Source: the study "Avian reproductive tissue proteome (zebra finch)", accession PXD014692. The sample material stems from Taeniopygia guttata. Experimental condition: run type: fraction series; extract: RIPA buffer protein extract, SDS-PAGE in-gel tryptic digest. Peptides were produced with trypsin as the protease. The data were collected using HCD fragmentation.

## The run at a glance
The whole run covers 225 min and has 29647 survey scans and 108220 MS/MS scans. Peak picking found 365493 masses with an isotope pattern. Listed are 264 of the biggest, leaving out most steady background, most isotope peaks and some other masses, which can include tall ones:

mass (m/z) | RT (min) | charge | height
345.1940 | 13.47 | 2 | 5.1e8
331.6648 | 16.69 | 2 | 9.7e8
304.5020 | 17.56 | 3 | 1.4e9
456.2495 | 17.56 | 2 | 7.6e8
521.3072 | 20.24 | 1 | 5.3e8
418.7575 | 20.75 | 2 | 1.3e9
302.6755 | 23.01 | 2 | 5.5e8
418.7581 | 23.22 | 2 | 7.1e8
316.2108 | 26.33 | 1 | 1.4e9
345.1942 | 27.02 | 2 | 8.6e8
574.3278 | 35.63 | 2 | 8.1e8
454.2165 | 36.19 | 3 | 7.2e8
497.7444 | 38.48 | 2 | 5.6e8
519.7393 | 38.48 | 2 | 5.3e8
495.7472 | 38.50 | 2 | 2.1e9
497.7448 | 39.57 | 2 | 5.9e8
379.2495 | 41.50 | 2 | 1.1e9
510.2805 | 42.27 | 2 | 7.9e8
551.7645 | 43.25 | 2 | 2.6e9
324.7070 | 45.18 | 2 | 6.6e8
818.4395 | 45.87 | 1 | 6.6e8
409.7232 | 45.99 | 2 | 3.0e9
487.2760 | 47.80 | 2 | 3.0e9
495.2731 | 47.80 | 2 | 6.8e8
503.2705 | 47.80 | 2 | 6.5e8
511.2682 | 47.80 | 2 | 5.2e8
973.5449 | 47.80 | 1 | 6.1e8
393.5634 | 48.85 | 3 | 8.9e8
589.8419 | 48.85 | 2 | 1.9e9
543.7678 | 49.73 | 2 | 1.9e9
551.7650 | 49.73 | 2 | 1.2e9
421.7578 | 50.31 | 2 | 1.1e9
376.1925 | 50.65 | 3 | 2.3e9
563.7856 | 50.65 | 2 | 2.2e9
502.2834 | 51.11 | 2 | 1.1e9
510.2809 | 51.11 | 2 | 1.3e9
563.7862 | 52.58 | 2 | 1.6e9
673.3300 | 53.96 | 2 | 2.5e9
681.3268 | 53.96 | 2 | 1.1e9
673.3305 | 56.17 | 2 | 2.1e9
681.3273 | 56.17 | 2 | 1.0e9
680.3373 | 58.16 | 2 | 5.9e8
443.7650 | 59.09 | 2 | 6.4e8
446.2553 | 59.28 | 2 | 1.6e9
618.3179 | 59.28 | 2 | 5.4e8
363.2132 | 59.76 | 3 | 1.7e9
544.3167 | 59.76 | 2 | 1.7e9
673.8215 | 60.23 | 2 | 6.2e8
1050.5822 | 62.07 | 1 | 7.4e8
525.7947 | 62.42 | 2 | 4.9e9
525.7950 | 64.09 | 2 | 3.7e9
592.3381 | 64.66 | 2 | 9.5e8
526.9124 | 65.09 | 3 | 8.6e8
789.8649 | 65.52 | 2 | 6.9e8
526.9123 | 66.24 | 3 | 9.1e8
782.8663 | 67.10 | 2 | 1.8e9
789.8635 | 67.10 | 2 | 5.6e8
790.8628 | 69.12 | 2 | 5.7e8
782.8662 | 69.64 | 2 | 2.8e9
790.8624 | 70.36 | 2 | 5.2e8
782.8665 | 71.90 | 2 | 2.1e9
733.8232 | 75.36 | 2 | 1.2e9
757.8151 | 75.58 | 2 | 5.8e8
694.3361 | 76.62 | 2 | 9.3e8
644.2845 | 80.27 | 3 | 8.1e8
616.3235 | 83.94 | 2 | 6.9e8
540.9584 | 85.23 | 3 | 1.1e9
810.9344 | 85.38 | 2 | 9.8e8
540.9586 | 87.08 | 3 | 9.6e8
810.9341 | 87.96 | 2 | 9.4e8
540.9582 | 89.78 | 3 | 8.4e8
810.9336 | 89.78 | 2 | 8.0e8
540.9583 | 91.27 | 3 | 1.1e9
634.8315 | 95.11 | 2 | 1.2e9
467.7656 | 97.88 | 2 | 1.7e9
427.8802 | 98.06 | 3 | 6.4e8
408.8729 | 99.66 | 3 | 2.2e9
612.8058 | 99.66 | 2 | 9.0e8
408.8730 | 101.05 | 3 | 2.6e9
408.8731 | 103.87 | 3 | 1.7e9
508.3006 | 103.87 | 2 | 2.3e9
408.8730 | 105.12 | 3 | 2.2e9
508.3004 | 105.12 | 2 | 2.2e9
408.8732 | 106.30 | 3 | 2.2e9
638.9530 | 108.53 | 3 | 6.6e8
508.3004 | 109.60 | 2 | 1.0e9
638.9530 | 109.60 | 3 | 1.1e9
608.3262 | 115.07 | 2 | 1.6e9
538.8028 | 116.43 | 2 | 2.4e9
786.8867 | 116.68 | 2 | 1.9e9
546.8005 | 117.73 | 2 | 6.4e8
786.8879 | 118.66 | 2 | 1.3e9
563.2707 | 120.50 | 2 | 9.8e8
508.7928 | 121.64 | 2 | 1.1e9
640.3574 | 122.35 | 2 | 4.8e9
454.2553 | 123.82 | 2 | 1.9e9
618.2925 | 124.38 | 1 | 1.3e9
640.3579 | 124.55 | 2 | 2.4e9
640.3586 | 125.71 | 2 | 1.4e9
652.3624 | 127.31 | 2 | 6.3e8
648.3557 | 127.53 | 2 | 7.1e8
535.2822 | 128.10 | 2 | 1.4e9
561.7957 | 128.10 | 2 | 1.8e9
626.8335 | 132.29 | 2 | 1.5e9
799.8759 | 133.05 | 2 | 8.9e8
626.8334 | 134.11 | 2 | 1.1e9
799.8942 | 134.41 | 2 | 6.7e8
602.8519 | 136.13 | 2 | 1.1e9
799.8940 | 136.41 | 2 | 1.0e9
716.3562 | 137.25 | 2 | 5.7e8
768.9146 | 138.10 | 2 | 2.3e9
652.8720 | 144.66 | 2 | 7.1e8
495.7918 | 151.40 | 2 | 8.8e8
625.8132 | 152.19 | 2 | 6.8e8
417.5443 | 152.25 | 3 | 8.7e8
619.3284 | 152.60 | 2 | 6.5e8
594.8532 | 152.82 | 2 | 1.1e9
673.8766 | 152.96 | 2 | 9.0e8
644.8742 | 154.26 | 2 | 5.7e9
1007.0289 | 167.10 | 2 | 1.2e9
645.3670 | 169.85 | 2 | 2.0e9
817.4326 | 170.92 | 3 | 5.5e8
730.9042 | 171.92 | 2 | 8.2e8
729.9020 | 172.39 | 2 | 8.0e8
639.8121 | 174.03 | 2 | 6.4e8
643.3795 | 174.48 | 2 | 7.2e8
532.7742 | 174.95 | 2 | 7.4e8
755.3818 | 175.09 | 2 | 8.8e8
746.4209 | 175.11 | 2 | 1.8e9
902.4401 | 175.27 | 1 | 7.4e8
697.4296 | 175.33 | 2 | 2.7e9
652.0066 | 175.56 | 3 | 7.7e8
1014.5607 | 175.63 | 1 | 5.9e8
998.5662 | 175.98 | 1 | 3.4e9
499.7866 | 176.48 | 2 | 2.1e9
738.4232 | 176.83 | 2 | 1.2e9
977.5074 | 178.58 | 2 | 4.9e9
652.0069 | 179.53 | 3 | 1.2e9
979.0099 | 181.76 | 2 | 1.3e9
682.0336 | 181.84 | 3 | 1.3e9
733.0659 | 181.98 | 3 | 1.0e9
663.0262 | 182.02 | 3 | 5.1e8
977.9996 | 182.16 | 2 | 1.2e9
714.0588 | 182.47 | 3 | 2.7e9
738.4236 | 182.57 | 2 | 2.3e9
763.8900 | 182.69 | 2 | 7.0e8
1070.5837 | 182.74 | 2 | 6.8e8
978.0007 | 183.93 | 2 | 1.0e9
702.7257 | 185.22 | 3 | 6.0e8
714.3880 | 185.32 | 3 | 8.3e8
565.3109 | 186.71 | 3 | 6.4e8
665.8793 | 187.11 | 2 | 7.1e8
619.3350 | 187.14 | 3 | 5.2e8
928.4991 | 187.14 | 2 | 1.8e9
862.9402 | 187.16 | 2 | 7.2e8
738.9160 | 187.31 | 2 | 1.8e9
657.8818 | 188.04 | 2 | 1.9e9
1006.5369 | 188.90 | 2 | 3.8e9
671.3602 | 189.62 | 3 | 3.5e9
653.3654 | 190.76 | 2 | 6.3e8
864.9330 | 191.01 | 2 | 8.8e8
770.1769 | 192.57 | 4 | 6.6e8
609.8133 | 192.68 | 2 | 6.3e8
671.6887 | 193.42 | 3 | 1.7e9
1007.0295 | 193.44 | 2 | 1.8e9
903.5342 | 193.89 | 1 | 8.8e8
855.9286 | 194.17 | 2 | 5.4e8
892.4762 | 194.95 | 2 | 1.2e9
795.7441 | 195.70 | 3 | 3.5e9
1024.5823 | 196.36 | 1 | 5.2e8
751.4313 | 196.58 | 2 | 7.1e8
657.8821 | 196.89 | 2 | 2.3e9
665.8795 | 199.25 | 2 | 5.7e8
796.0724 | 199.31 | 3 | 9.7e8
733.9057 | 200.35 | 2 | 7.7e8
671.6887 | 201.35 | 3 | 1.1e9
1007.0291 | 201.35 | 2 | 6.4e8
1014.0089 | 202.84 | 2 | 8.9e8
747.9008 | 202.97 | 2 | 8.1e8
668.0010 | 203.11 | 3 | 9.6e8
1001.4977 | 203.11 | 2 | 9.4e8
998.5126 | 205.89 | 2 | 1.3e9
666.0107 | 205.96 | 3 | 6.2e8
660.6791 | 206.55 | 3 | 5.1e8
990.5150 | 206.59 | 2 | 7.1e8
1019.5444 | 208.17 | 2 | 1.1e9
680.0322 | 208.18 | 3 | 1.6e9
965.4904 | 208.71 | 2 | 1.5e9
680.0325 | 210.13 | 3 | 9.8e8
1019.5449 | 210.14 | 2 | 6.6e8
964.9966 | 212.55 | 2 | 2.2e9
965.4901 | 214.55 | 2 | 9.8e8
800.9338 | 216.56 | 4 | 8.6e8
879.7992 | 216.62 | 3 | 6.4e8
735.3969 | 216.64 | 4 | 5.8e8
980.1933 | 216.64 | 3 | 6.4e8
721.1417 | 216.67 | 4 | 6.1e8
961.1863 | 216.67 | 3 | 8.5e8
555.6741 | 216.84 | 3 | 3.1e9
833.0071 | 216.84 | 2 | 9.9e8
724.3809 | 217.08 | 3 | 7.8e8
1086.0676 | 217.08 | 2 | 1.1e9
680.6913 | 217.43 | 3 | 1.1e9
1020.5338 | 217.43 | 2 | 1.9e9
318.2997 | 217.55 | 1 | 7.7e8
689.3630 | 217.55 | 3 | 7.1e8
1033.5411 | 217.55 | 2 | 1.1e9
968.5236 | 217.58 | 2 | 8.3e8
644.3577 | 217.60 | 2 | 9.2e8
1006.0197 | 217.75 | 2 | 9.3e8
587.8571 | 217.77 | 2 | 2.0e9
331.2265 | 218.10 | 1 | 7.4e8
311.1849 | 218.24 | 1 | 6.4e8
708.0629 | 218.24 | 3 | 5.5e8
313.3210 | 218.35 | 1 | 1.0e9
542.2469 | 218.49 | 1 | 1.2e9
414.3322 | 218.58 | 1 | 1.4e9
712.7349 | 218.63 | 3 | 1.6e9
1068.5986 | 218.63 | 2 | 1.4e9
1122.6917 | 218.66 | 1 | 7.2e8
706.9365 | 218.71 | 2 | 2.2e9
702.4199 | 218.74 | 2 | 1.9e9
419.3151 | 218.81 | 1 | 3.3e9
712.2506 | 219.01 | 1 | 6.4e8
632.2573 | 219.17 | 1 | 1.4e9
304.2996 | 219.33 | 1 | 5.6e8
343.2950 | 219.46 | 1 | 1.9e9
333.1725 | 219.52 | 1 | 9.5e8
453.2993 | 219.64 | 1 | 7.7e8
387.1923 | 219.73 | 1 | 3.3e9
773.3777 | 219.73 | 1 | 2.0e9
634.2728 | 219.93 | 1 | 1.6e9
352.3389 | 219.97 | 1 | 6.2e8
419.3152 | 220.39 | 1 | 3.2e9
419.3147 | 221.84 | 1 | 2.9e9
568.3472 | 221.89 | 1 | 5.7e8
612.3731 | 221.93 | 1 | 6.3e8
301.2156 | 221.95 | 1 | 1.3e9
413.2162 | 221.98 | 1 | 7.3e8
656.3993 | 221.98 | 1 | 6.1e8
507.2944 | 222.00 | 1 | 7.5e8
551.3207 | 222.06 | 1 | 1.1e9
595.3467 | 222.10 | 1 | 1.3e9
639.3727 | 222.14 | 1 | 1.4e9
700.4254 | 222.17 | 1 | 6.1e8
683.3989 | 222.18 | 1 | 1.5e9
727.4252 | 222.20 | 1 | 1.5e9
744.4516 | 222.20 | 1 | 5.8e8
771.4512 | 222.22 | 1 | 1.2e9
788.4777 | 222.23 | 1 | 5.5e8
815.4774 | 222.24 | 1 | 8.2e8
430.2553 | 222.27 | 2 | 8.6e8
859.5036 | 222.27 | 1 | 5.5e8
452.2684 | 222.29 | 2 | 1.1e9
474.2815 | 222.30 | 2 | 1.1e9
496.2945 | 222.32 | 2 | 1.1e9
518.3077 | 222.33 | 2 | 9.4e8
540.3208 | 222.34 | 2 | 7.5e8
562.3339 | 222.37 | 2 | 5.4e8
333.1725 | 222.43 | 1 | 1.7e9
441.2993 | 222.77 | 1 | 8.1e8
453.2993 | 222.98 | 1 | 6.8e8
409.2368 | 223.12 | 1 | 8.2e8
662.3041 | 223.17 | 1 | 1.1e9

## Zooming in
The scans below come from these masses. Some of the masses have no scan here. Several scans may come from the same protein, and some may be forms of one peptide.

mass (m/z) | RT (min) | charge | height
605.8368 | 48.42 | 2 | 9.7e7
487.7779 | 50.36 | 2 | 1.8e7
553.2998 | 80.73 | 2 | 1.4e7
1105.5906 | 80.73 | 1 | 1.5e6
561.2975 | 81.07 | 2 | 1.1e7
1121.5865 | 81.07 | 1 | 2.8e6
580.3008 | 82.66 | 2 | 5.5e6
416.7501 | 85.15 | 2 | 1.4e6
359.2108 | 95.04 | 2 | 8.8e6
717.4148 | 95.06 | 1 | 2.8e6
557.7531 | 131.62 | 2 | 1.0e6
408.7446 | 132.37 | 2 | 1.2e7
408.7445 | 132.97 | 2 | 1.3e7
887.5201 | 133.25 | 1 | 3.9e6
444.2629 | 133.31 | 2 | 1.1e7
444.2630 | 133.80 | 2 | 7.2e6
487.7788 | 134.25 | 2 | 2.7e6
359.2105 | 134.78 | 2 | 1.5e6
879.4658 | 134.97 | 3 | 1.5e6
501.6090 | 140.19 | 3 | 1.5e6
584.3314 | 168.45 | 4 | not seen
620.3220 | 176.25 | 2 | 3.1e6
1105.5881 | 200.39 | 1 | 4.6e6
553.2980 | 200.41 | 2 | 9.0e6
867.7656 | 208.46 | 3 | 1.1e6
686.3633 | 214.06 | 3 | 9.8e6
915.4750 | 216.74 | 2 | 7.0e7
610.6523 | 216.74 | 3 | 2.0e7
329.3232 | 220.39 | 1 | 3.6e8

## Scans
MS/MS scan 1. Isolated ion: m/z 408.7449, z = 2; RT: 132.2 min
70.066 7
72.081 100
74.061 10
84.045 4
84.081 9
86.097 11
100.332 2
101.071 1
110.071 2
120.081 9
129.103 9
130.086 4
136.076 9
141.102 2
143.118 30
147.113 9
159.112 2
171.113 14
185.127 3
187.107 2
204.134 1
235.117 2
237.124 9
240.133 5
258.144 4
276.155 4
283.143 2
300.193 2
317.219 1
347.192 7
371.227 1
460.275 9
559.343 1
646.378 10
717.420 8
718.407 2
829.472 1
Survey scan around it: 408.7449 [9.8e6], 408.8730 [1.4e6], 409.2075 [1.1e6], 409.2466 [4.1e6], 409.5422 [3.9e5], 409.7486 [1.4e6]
Best match: VASVLAEK
Match confidence: 0.99
Alternative assignments: -
Identified fragments: 72.081: imm. V, 84.045: imm. E-18, 84.081: imm. K-17, 86.097: imm. L/I, 129.103: y1-18, 130.086: y1-17, 143.118: a2, 147.113: y1, 159.112: int SV-28, 171.113: b2, 185.127: int LA, 187.107: int SV, 240.133: b3-18, 258.144: b3, 276.155: y2, 300.193: int SVL, 347.192: y3, 371.227: int ASVL, 460.275: y4, 559.343: y5, 646.378: y6, 717.420: y7

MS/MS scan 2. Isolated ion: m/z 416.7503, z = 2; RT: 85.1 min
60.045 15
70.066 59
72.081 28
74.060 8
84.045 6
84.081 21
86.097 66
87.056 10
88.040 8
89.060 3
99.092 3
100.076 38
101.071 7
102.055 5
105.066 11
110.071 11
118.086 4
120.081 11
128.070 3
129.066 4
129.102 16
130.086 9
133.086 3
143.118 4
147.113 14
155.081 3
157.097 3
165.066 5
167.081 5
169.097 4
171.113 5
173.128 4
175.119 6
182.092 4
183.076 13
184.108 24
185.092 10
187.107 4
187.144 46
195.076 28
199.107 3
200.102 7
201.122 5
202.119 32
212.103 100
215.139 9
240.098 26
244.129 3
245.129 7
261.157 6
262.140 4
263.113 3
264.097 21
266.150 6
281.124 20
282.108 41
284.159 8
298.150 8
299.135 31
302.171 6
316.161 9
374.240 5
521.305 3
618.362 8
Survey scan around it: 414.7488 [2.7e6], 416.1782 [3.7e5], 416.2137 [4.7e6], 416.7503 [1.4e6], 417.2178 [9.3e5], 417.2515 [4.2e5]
Best match: TLPFLNK
Match confidence: 0.99
Alternative assignments: -
Identified fragments: 70.066: imm. P, 74.060: a1, 84.081: imm. K-17, 86.097: imm. L/I, 87.056: imm. N, 120.081: imm. F, 129.102: y1-18, 130.086: y1-17, 147.113: y1, 187.144: a2, 215.139: b2, 244.129: y2-17, 261.157: y2, 374.240: y3, 521.305: y4, 618.362: y5

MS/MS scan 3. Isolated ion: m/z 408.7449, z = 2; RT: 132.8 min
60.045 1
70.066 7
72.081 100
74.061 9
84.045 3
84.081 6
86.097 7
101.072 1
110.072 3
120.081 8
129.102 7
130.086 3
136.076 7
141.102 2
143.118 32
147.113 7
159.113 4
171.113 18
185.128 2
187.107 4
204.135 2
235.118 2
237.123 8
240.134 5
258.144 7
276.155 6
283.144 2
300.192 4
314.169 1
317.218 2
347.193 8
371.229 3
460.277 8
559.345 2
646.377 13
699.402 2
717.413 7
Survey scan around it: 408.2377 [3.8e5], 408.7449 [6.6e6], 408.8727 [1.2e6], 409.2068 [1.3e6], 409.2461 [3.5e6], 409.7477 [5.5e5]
Same precursor as scan 1. Recurring here: that scan's b3, y1, y2, y3, y4, y5, y6 and y7.
Best match: VASVLAEK
Match confidence: 0.99
Alternative assignments: -
Identified fragments: 60.045: imm. S, 72.081: imm. V, 84.045: imm. E-18, 84.081: imm. K-17, 86.097: imm. L/I, 129.102: y1-18, 130.086: y1-17, 143.118: a2, 147.113: y1, 159.113: int SV-28, 171.113: b2, 185.128: int LA, 187.107: int SV, 240.134: b3-18, 258.144: b3, 276.155: y2, 300.192: int SVL, 314.169: int LAE, 347.193: y3, 371.229: int ASVL, 460.277: y4, 559.345: y5, 646.377: y6, 699.402: y7-18, 717.413: y7

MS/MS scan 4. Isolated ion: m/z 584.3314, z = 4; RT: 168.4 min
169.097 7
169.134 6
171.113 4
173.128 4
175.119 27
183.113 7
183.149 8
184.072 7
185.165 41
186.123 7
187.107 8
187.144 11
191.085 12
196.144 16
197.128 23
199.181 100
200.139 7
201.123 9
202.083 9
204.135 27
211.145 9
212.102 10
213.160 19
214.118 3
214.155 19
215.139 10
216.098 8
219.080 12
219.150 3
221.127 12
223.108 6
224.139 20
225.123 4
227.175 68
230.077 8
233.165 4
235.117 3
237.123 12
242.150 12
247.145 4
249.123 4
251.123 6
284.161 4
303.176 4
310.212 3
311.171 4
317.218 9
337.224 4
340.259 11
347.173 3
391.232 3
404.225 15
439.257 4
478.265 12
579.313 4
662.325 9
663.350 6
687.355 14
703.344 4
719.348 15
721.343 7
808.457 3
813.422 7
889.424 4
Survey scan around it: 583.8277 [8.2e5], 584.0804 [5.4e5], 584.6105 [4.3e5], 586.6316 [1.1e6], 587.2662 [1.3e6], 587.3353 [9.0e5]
Best match: unassigned

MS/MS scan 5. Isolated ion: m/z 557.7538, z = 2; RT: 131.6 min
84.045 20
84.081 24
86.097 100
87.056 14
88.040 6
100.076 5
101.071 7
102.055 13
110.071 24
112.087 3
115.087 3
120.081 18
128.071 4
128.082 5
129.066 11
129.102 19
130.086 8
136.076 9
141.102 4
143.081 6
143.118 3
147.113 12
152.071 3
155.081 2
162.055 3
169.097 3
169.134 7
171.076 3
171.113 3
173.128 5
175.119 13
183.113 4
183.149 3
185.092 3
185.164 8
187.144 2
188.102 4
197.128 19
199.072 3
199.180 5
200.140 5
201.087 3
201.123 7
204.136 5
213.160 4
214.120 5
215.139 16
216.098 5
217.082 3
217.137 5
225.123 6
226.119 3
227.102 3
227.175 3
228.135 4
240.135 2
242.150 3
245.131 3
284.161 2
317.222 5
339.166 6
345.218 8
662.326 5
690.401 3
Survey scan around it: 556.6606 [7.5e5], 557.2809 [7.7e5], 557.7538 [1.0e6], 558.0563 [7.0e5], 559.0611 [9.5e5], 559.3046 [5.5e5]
Best match: no reliable match

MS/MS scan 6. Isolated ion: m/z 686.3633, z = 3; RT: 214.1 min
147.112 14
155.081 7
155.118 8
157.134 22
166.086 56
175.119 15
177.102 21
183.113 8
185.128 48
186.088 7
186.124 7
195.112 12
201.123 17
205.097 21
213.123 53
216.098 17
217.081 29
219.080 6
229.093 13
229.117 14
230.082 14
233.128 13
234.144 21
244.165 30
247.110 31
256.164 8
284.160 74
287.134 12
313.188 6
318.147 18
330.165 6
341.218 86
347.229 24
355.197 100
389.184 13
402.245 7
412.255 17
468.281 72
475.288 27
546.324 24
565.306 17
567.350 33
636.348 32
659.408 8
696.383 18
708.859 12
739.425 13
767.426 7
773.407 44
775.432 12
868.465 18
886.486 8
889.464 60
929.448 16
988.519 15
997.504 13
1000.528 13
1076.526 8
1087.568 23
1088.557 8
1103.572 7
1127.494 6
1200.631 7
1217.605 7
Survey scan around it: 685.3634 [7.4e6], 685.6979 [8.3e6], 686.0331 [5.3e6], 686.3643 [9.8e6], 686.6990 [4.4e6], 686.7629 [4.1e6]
Best match: TDVNKIEEFLEDVLAPPK
Match confidence: 0.99
Alternative assignments: -
Identified fragments: 147.112: y1, 217.081: b2, 244.165: y2, 341.218: y3, 412.255: y4, 739.425: y7, 868.465: y8, 929.448: b8, 1076.526: b9

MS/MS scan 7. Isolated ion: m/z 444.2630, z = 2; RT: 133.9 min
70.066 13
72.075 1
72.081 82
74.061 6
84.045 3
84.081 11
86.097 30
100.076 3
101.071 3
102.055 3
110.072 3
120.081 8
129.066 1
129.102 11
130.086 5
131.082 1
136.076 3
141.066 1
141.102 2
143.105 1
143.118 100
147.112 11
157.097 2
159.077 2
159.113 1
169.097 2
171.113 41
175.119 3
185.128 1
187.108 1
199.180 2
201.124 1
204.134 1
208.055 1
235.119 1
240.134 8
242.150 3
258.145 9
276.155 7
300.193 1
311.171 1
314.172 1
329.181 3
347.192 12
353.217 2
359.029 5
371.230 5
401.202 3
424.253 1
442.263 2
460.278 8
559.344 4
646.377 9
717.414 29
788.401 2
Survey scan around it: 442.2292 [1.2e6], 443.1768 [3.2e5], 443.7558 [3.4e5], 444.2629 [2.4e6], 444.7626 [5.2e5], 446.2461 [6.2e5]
Relative to scan 1, the neutral mass is about 71.04 Da heavier. Recurring here: that scan's y1, y2, y3, y4, y5, y6 and y7. Shifted by that mass: that scan's b2 to 242.150 (b3 here), b3 to 329.181 (b4 here).
Best match: AVASVLAEK
Match confidence: 0.99
Alternative assignments: -
Identified fragments: 72.081: imm. V, 84.045: imm. E-18, 84.081: imm. K-17, 86.097: imm. L/I, 102.055: imm. E, 129.102: y1-18, 130.086: y1-17, 131.082: int AS-28, 141.066: int AS-18, 143.118: a2, 147.112: y1, 159.077: int AS, 159.113: int SV-28, 169.097: int SV-18, 171.113: b2, 185.128: int LA, 187.108: int SV, 242.150: b3, 258.145: y2-18, 276.155: y2, 300.193: int SVL, 311.171: b4-18, 314.172: int LAE, 329.181: b4, 347.192: y3, 371.230: int ASVL, 442.263: y4-18, 460.278: y4, 559.344: y5, 646.377: y6, 717.414: y7

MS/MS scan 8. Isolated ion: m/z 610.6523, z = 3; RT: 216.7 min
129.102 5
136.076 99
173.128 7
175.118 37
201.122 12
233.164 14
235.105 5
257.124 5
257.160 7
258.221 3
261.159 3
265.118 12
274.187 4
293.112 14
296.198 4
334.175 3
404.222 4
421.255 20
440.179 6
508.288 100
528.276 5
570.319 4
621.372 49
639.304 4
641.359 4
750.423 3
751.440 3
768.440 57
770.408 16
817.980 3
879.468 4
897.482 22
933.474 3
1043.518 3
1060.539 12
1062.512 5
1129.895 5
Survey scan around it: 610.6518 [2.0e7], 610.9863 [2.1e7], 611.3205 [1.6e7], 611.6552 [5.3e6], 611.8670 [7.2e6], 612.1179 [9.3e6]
Best match: ISLQQAEYEFLSFVR
Match confidence: 0.99
Alternative assignments: -
Identified fragments: 136.076: imm. Y, 173.128: a2, 175.118: y1, 201.122: b2, 233.164: int FL-28, 235.105: int SF, 257.124: int QQ, 257.160: y2-17, 261.159: int FL, 265.118: int EY-28, 274.187: y2, 293.112: int EY, 296.198: b3-18, 334.175: int SFV, 404.222: y3-17, 421.255: y3, 440.179: int YEF, 508.288: y4, 570.319: b5, 621.372: y5, 641.359: b6, 750.423: y6-18, 768.440: y6, 770.408: b7, 879.468: y7-18, 897.482: y7, 933.474: b8, 1043.518: y8-17, 1060.539: y8, 1062.512: b9

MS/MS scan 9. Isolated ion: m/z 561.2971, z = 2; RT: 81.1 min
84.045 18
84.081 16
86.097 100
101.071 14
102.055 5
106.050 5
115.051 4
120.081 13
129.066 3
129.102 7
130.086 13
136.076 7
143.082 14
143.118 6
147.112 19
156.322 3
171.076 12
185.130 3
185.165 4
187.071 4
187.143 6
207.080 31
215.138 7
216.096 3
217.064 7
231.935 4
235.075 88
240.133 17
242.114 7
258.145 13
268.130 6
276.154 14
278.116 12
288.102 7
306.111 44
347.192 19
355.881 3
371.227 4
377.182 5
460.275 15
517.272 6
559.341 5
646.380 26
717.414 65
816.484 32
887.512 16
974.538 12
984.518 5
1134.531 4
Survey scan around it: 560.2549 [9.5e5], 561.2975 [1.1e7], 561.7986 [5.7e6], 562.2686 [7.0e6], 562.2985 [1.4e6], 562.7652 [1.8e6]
Compared with scan 7, this peptide measures about 234.07 Da heavier. Shared peaks include that scan's y1, y2, y3, y4, y5, y6 and y7.
Best match: M(+15.99)SAVASVLAEK
Match confidence: 0.99
Alternative assignments: -
Identified fragments: 84.045: imm. E-18, 84.081: imm. K-17, 86.097: imm. L/I, 102.055: imm. E, 129.102: y1-18, 130.086: y1-17, 147.112: y1, 171.076: b2-64, 185.130: int LA, 207.080: a2, 217.064: b2-18, 235.075: b2, 242.114: b3-64, 258.145: y2-18, 276.154: y2, 278.116: a3, 288.102: b3-18, 306.111: b3, 347.192: y3, 371.227: int ASVL, 460.275: y4, 559.341: y5, 646.380: y6, 717.414: y7, 816.484: y8, 887.512: y9, 974.538: y10

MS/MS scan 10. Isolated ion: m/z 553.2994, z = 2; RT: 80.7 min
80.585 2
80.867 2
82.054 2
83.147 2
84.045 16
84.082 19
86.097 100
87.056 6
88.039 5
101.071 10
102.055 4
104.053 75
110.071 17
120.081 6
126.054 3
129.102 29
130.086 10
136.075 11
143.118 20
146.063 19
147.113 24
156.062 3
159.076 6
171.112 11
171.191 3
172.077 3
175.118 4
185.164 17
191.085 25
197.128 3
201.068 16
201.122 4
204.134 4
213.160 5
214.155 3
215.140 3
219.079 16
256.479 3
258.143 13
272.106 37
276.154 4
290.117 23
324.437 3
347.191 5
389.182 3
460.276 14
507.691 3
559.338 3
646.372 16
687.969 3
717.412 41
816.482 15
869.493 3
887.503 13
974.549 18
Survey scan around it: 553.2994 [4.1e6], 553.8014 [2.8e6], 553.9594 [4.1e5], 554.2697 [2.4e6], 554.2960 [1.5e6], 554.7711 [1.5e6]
Compared with scan 9, this peptide measures about 16.00 Da lighter. Recurring here: scan 9's y3, y4, y5, y6, y7, y8, y9 and y10. Shifted by that mass: that scan's b2 to 219.079, b3 to 290.117.
Best match: MSAVASVLAEK
Match confidence: 0.99
Alternative assignments: -
Identified fragments: 84.045: imm. E-18, 84.082: imm. K-17, 86.097: imm. L/I, 102.055: imm. E, 104.053: imm. M, 129.102: y1-18, 130.086: y1-17, 143.118: int AV-28, 147.113: y1, 159.076: int SA, 171.112: int AV, 185.164: int VL-28, 191.085: a2, 201.068: b2-18, 213.160: int VL, 219.079: b2, 258.143: y2-18, 272.106: b3-18, 276.154: y2, 290.117: b3, 347.191: y3, 389.182: b4, 460.276: y4, 559.338: y5, 646.372: y6, 717.412: y7, 816.482: y8, 869.493: y9-18, 887.503: y9, 974.549: y10

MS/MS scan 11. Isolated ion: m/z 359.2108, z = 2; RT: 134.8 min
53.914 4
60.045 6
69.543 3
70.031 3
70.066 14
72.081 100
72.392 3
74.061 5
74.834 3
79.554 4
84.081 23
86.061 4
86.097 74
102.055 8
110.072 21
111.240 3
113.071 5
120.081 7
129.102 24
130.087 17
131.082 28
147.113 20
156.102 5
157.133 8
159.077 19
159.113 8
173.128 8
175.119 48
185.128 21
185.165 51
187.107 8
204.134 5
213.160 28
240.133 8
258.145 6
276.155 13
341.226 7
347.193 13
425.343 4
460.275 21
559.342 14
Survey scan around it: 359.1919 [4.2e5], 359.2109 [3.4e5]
Relative to scan 1, the neutral mass is about 99.07 Da lighter. Shared peaks include that scan's y1, y2, y3, y4 and y5. Moved by the same mass: that scan's b3 to 159.077 (b2 here).
Best match: ASVLAEK
Match confidence: 0.98
Alternative assignments: -
Identified fragments: 60.045: imm. S, 72.081: imm. V, 84.081: imm. K-17, 86.097: imm. L/I, 102.055: imm. E, 129.102: y1-18, 130.087: y1-17, 131.082: a2, 147.113: y1, 157.133: int LA-28, 159.077: b2, 159.113: int SV-28, 185.128: int LA, 185.165: int VL-28, 187.107: int SV, 213.160: int VL, 240.133: b3-18, 258.145: b3, 276.155: y2, 347.193: y3, 460.275: y4, 559.342: y5

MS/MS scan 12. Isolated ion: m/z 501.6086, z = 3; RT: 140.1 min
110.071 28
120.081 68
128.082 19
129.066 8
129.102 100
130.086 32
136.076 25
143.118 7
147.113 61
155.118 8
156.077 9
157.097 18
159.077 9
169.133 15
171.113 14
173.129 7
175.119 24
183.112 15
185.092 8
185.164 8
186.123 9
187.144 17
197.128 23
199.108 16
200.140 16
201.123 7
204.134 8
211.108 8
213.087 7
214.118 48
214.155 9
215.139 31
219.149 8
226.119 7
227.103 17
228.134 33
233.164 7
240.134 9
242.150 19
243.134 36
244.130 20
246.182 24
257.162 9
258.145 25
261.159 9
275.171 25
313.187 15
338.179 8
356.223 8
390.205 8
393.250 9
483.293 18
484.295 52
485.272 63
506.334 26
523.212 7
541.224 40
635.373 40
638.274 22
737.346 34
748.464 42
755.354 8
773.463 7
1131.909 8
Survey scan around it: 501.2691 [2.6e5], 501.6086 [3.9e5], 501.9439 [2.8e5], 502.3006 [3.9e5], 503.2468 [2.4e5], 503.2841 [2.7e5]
Best match: EGDKEPVIELFVK
Match confidence: 0.99
Alternative assignments: -
Identified fragments: 120.081: imm. F, 129.102: y1-18, 130.086: y1-17, 147.113: y1, 159.077: a2, 197.128: y3^2, 246.182: y2, 390.205: int ELF, 393.250: y3, 506.334: y4, 541.224: b5-18, 635.373: y5, 638.274: b6-18, 737.346: b7-18, 748.464: y6, 755.354: b7

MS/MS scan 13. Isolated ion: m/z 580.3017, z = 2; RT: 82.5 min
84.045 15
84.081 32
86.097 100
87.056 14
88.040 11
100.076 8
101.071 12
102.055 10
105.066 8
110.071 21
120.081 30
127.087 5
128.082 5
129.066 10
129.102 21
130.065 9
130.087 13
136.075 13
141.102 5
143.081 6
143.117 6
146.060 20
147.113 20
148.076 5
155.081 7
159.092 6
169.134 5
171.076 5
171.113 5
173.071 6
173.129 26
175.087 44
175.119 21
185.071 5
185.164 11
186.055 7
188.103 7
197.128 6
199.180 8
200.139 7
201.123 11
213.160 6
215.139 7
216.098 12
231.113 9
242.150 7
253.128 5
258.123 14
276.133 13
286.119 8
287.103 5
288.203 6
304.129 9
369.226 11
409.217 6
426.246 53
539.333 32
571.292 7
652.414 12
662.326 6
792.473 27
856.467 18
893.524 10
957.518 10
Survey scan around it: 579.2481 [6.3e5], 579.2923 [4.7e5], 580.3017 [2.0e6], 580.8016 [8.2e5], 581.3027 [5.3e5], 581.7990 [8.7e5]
Best match: unidentified

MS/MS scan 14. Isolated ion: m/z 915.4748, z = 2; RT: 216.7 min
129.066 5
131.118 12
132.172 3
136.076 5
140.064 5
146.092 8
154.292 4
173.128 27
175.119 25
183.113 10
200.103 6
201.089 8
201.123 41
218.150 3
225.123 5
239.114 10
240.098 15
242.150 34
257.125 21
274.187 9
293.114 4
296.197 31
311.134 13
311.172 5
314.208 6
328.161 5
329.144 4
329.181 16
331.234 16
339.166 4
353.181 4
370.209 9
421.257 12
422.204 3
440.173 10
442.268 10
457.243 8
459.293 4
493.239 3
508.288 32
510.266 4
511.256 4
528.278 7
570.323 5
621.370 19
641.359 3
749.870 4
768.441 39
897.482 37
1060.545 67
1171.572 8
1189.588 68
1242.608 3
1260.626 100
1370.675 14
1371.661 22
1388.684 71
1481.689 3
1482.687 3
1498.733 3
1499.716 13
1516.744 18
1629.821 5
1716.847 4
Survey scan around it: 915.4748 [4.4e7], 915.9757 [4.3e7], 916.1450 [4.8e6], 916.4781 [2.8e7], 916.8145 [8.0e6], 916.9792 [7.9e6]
Same neutral mass as scan 8, at another charge and at about the same time. The peaks in common include scan 8's y1, y2, y3, y4, y5, y6, y7 and y8.
Best match: ISLQQAEYEFLSFVR
Match confidence: 0.99
Alternative assignments: -
Identified fragments: 136.076: imm. Y, 173.128: a2, 175.119: y1, 183.113: b2-18, 200.103: int QA, 201.123: b2, 242.150: int LQ, 257.125: int QQ, 274.187: y2, 293.114: int EY, 296.197: b3-18, 311.134: int QAE-18, 311.172: int SLQ-18, 314.208: b3, 328.161: int QQA, 329.144: int QAE, 329.181: int SLQ, 370.209: int LQQ, 421.257: y3, 442.268: b4, 457.243: int SLQQ, 508.288: y4, 570.323: b5, 621.370: y5, 641.359: b6, 749.870: y12-18^2, 768.441: y6, 897.482: y7, 1060.545: y8, 1171.572: y9-18, 1189.588: y9, 1242.608: y10-18, 1260.626: y10, 1370.675: y11-18, 1371.661: y11-17, 1388.684: y11, 1498.733: y12-18, 1499.716: y12-17, 1516.744: y12, 1629.821: y13, 1716.847: y14

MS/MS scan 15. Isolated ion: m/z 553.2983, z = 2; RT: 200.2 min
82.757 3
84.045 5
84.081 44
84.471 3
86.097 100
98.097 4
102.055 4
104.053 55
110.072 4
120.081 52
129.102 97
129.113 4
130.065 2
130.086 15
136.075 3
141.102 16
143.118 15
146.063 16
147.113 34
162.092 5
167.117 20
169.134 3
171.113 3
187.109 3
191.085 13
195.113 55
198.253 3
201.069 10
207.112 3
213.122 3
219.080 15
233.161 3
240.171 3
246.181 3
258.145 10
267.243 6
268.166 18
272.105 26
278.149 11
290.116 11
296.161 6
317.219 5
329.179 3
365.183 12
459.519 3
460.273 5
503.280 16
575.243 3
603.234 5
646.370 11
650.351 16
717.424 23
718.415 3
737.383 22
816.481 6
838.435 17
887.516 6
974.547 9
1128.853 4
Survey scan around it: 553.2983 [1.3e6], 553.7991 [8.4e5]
The same precursor as scan 10, but 120 min later. Recurring here: scan 10's b3, y1, y4, y6, y7, y8, y9 and y10.
Best match: MSAVASVLAEK
Match confidence: 0.99
Alternative assignments: -
Identified fragments: 84.045: imm. E-18, 84.081: imm. K-17, 86.097: imm. L/I, 102.055: imm. E, 104.053: imm. M, 129.102: y1-18, 130.086: y1-17, 143.118: int AV-28, 147.113: y1, 171.113: int AV, 187.109: int SV, 191.085: a2, 201.069: b2-18, 219.080: b2, 258.145: y2-18, 272.105: b3-18, 290.116: b3, 329.179: y3-18, 460.273: y4, 646.370: y6, 717.424: y7, 816.481: y8, 887.516: y9, 974.547: y10

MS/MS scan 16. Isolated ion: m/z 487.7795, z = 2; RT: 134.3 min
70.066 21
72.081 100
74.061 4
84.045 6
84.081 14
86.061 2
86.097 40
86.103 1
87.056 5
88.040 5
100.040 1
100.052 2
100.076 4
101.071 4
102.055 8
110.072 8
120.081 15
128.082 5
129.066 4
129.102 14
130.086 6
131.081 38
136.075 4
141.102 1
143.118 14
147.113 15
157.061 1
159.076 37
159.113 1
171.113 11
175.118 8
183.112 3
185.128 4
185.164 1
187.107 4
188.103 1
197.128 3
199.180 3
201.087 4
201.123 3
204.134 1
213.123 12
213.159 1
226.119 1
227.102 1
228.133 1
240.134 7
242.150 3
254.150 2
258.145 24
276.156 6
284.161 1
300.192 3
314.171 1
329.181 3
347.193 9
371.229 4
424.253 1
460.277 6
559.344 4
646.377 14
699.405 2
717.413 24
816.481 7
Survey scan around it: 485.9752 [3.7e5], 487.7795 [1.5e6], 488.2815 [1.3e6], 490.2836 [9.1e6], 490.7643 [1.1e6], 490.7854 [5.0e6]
Relative to scan 7, the neutral mass is about 87.03 Da heavier. Recurring here: scan 7's y1, y2, y3, y4, y5, y6 and y7. Shifted by that mass: scan 7's b2 to 258.145 (b3 here), b3 to 329.181 (b4 here).
Best match: SAVASVLAEK
Match confidence: 0.99
Alternative assignments: -
Identified fragments: 72.081: imm. V, 84.045: imm. E-18, 84.081: imm. K-17, 86.097: imm. L/I, 102.055: imm. E, 129.102: y1-18, 130.086: y1-17, 131.081: a2, 143.118: int AV-28, 147.113: y1, 159.076: b2, 159.113: int SV-28, 171.113: int AV, 185.128: int LA, 185.164: int VL-28, 187.107: int SV, 201.087: int AE, 213.159: int VL, 240.134: b3-18, 242.150: int AVA, 258.145: b3, 276.156: y2, 300.192: int SVL, 314.171: int LAE, 329.181: b4, 347.193: y3, 371.229: int ASVL, 460.277: y4, 559.344: y5, 646.377: y6, 699.405: b8, 717.413: y7, 816.481: y8

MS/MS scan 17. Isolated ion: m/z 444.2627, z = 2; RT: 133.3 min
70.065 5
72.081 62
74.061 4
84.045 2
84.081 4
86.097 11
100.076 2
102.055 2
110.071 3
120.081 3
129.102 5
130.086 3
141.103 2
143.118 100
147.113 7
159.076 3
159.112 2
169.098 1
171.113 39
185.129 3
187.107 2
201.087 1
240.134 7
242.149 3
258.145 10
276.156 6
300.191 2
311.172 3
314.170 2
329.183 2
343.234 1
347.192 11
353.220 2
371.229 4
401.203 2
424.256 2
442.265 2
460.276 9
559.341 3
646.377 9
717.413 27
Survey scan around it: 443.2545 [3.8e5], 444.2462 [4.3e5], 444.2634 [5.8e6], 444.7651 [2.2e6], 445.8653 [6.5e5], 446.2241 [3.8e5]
Same precursor as scan 7. Shared peaks include scan 7's b4, y1, y2, y3, y4, y5, y6 and y7.
Best match: AVASVLAEK
Match confidence: 0.99
Alternative assignments: -
Identified fragments: 72.081: imm. V, 84.045: imm. E-18, 84.081: imm. K-17, 86.097: imm. L/I, 102.055: imm. E, 129.102: y1-18, 130.086: y1-17, 143.118: a2, 147.113: y1, 159.076: int AS, 159.112: int SV-28, 169.098: int SV-18, 171.113: b2, 185.129: int LA, 187.107: int SV, 201.087: int AE, 242.149: b3, 258.145: y2-18, 276.156: y2, 300.191: int SVL, 311.172: b4-18, 314.170: int LAE, 329.183: b4, 347.192: y3, 371.229: int ASVL, 442.265: y4-18, 460.276: y4, 559.341: y5, 646.377: y6, 717.413: y7

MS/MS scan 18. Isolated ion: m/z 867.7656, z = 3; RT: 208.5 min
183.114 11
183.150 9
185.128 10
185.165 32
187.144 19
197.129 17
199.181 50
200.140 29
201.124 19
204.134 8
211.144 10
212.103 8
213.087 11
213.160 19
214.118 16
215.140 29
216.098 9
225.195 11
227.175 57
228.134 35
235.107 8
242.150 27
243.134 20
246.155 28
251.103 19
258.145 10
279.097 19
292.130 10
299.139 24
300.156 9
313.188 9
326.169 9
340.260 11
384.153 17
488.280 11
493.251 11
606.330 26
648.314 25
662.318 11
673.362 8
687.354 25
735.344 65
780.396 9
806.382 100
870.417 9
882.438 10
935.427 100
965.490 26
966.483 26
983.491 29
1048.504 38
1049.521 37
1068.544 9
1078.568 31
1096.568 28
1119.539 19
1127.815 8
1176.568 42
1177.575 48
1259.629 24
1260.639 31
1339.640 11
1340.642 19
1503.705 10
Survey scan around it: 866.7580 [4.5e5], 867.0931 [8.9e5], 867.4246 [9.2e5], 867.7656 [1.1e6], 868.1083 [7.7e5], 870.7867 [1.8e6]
Best match: LNQHIFETIYYGALEASC(+57.02)ELAR selected as M+3
Match confidence: 0.99
Alternative assignments: -
Identified fragments: 185.128: int AL, 187.144: int TI-28, 197.129: int TI-18, 200.140: a2, 215.140: int TI, 228.134: b2, 242.150: int GAL, 243.134: int LE, 246.155: y2, 292.130: int YGA, 384.153: int YYG, 488.280: y4, 493.251: b4, 606.330: b5, 648.314: y5, 735.344: y6, 806.382: y7, 882.438: b7, 935.427: y8, 965.490: b8-18, 966.483: b8-17, 983.491: b8, 1048.504: y9, 1078.568: b9-18, 1096.568: b9, 1119.539: y10, 1176.568: y11, 1177.575: y20-17^2, 1259.629: b10, 1260.639: b10 isotope, 1339.640: y12, 1340.642: y12 isotope

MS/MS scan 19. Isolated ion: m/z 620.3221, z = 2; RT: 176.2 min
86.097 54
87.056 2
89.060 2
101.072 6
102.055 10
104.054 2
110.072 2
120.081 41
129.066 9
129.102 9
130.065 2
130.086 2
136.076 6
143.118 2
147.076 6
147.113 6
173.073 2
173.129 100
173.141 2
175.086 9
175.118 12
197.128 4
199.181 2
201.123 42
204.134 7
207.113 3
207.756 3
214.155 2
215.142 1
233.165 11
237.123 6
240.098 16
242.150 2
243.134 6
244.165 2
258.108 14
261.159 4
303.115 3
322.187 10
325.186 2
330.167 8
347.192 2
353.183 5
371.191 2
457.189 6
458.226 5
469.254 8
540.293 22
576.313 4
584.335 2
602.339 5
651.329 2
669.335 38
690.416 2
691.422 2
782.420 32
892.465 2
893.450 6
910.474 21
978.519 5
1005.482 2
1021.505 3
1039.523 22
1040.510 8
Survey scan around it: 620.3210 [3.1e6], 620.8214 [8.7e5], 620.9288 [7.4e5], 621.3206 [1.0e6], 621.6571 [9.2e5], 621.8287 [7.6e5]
Best match: SLEQIEAFFR
Match confidence: 0.99
Alternative assignments: -
Identified fragments: 86.097: imm. L/I, 101.072: imm. Q, 102.055: imm. E, 120.081: imm. F, 173.129: a2, 175.118: y1, 201.123: b2, 214.155: int QI-28, 240.098: int EQ-18, 242.150: int QI, 243.134: int LE, 258.108: int EQ, 322.187: y2, 330.167: b3, 353.183: int LEQ-18, 371.191: int LEQ, 458.226: b4, 469.254: y3, 540.293: y4, 651.329: y5-18, 669.335: y5, 782.420: y6, 892.465: y7-18, 893.450: y7-17, 910.474: y7, 1021.505: y8-18, 1039.523: y8

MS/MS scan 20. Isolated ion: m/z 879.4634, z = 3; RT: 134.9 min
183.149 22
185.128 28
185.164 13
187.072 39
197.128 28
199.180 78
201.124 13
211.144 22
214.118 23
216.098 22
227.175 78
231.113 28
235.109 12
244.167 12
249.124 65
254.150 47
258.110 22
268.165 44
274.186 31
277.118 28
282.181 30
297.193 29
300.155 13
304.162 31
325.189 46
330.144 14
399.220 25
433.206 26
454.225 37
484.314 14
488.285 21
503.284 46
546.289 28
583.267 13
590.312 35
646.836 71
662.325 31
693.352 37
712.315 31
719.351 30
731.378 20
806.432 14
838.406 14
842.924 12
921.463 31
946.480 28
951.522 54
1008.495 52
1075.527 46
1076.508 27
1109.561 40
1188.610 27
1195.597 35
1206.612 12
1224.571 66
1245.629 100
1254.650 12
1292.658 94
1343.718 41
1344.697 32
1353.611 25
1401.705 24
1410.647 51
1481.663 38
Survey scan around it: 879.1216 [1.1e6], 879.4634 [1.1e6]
Best match: KPADLQNLAPGTHPPFITYNGEVR selected as M+1
Match confidence: 0.85
Alternative assignments: other (prob. 0.15)
Identified fragments: 254.150: b5-18^2, 274.186: y2, 282.181: int LAP, 297.193: b3, 300.155: int ADL, 646.836: y11^2, 719.351: y6-18, 838.406: y7, 842.924: y15^2, 951.522: b9, 1195.597: y10, 1245.629: y23-17^2, 1292.658: y11, 1343.718: b13

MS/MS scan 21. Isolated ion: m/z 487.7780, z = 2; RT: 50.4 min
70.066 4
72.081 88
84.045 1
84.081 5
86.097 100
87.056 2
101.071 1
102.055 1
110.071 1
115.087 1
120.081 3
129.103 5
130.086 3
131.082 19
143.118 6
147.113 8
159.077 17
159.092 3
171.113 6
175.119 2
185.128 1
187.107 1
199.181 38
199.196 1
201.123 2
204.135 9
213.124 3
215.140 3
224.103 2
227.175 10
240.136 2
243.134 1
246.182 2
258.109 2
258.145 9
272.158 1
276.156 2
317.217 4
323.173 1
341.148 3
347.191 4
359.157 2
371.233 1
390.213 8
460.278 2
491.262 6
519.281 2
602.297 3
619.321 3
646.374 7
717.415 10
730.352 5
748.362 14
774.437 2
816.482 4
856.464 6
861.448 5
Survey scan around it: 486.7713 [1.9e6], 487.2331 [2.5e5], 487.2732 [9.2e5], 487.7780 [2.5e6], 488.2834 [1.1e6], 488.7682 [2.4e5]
The same precursor as scan 16, but 84 min earlier. The peaks in common include that scan's b3, y1, y2, y3, y4, y6, y7 and y8.
Best match: SAVASVLAEK
Match confidence: 0.99
Alternative assignments: -
Identified fragments: 72.081: imm. V, 84.045: imm. E-18, 84.081: imm. K-17, 86.097: imm. L/I, 102.055: imm. E, 129.103: y1-18, 130.086: y1-17, 131.082: a2, 143.118: int AV-28, 147.113: y1, 159.077: b2, 171.113: int AV, 185.128: int LA, 187.107: int SV, 240.136: b3-18, 258.145: b3, 276.156: y2, 347.191: y3, 460.278: y4, 646.374: y6, 717.415: y7, 816.482: y8

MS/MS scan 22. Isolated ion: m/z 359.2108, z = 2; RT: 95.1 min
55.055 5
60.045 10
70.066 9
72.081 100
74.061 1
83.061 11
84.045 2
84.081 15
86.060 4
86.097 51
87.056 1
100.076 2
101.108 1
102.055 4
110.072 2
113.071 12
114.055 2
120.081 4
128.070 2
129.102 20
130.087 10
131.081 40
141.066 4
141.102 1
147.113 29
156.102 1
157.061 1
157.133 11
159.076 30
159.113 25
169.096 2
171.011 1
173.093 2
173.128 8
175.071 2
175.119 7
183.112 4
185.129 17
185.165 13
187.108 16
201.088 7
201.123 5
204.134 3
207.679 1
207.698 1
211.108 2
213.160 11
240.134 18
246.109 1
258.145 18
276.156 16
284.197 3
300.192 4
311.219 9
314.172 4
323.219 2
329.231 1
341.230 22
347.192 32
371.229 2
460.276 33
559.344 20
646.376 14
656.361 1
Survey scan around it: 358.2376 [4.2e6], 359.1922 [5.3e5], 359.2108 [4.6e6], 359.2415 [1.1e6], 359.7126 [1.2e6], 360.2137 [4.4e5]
Same precursor as scan 11, but 40 min earlier. Recurring here: scan 11's b2, b3, y1, y2, y3, y4 and y5.
Best match: ASVLAEK
Match confidence: 0.99
Alternative assignments: -
Identified fragments: 60.045: imm. S, 72.081: imm. V, 84.045: imm. E-18, 84.081: imm. K-17, 86.097: imm. L/I, 101.108: imm. K, 102.055: imm. E, 129.102: y1-18, 130.087: y1-17, 131.081: a2, 141.066: b2-18, 147.113: y1, 157.133: int LA-28, 159.076: b2, 159.113: int SV-28, 169.096: int SV-18, 173.093: int AE-28, 185.129: int LA, 185.165: int VL-28, 187.108: int SV, 201.088: int AE, 213.160: int VL, 240.134: b3-18, 258.145: b3, 276.156: y2, 284.197: int VLA, 300.192: int SVL, 314.172: int LAE, 347.192: y3, 371.229: b4, 460.276: y4, 559.344: y5, 646.376: y6

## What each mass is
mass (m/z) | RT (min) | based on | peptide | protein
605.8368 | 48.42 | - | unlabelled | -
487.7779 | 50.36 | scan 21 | SAVASVLAEK | HBAD (or a close relative)
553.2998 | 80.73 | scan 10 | MSAVASVLAEK | HBAD (or a close relative)
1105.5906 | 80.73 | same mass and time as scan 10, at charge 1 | MSAVASVLAEK | HBAD (or a close relative)
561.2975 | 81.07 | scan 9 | M(+15.99)SAVASVLAEK | HBAD (or a close relative)
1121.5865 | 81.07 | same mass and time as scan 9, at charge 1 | M(+15.99)SAVASVLAEK | HBAD (or a close relative)
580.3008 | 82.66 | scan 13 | unlabelled | -
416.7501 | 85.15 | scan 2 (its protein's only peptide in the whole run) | TLPFLNK | LYVE1 (rests on one peptide)
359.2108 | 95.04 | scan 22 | ASVLAEK | HBAD (or a close relative)
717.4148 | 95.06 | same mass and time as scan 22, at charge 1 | ASVLAEK | HBAD (or a close relative)
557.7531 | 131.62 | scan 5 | unlabelled | -
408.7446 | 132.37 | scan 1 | VASVLAEK | HBAD (or a close relative)
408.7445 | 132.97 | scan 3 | VASVLAEK | HBAD (or a close relative)
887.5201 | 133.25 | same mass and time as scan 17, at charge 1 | AVASVLAEK | HBAD (or a close relative)
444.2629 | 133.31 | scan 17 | AVASVLAEK | HBAD (or a close relative)
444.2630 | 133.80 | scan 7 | AVASVLAEK | HBAD (or a close relative)
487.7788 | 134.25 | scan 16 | SAVASVLAEK | HBAD (or a close relative)
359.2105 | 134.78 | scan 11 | ASVLAEK | HBAD (or a close relative)
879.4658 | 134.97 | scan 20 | KPADLQNLAPGTHPPFITYNGEVR selected as M+1 | CLIC4
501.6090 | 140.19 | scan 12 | EGDKEPVIELFVK | CLIC4
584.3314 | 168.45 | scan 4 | unlabelled | -
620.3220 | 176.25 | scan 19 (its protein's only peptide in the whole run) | SLEQIEAFFR | SLC2A6 (rests on one peptide)
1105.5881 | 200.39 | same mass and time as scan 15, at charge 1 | MSAVASVLAEK | HBAD (or a close relative)
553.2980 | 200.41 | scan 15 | MSAVASVLAEK | HBAD (or a close relative)
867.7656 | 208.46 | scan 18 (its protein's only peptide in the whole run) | LNQHIFETIYYGALEASC(+57.02)ELAR selected as M+3 | RRM1 (rests on one peptide)
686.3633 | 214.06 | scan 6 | TDVNKIEEFLEDVLAPPK | CLIC4
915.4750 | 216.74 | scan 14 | ISLQQAEYEFLSFVR | REXO2
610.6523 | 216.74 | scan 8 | ISLQQAEYEFLSFVR | REXO2
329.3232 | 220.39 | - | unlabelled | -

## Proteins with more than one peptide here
- Scans 1, 3, 7, 9, 10, 11, 15, 16, 17, 21 and 22: 5 peptides of Hemoglobin alpha, subunit D (HBAD, B5FXM1). These scans cover residues 129-139 of its 141 residues.
- Scans 6, 12 and 20: 3 peptides of Chloride intracellular channel protein (CLIC4, H0YSA5). These scans cover residues 12-24 and 62-103 of its 253 residues.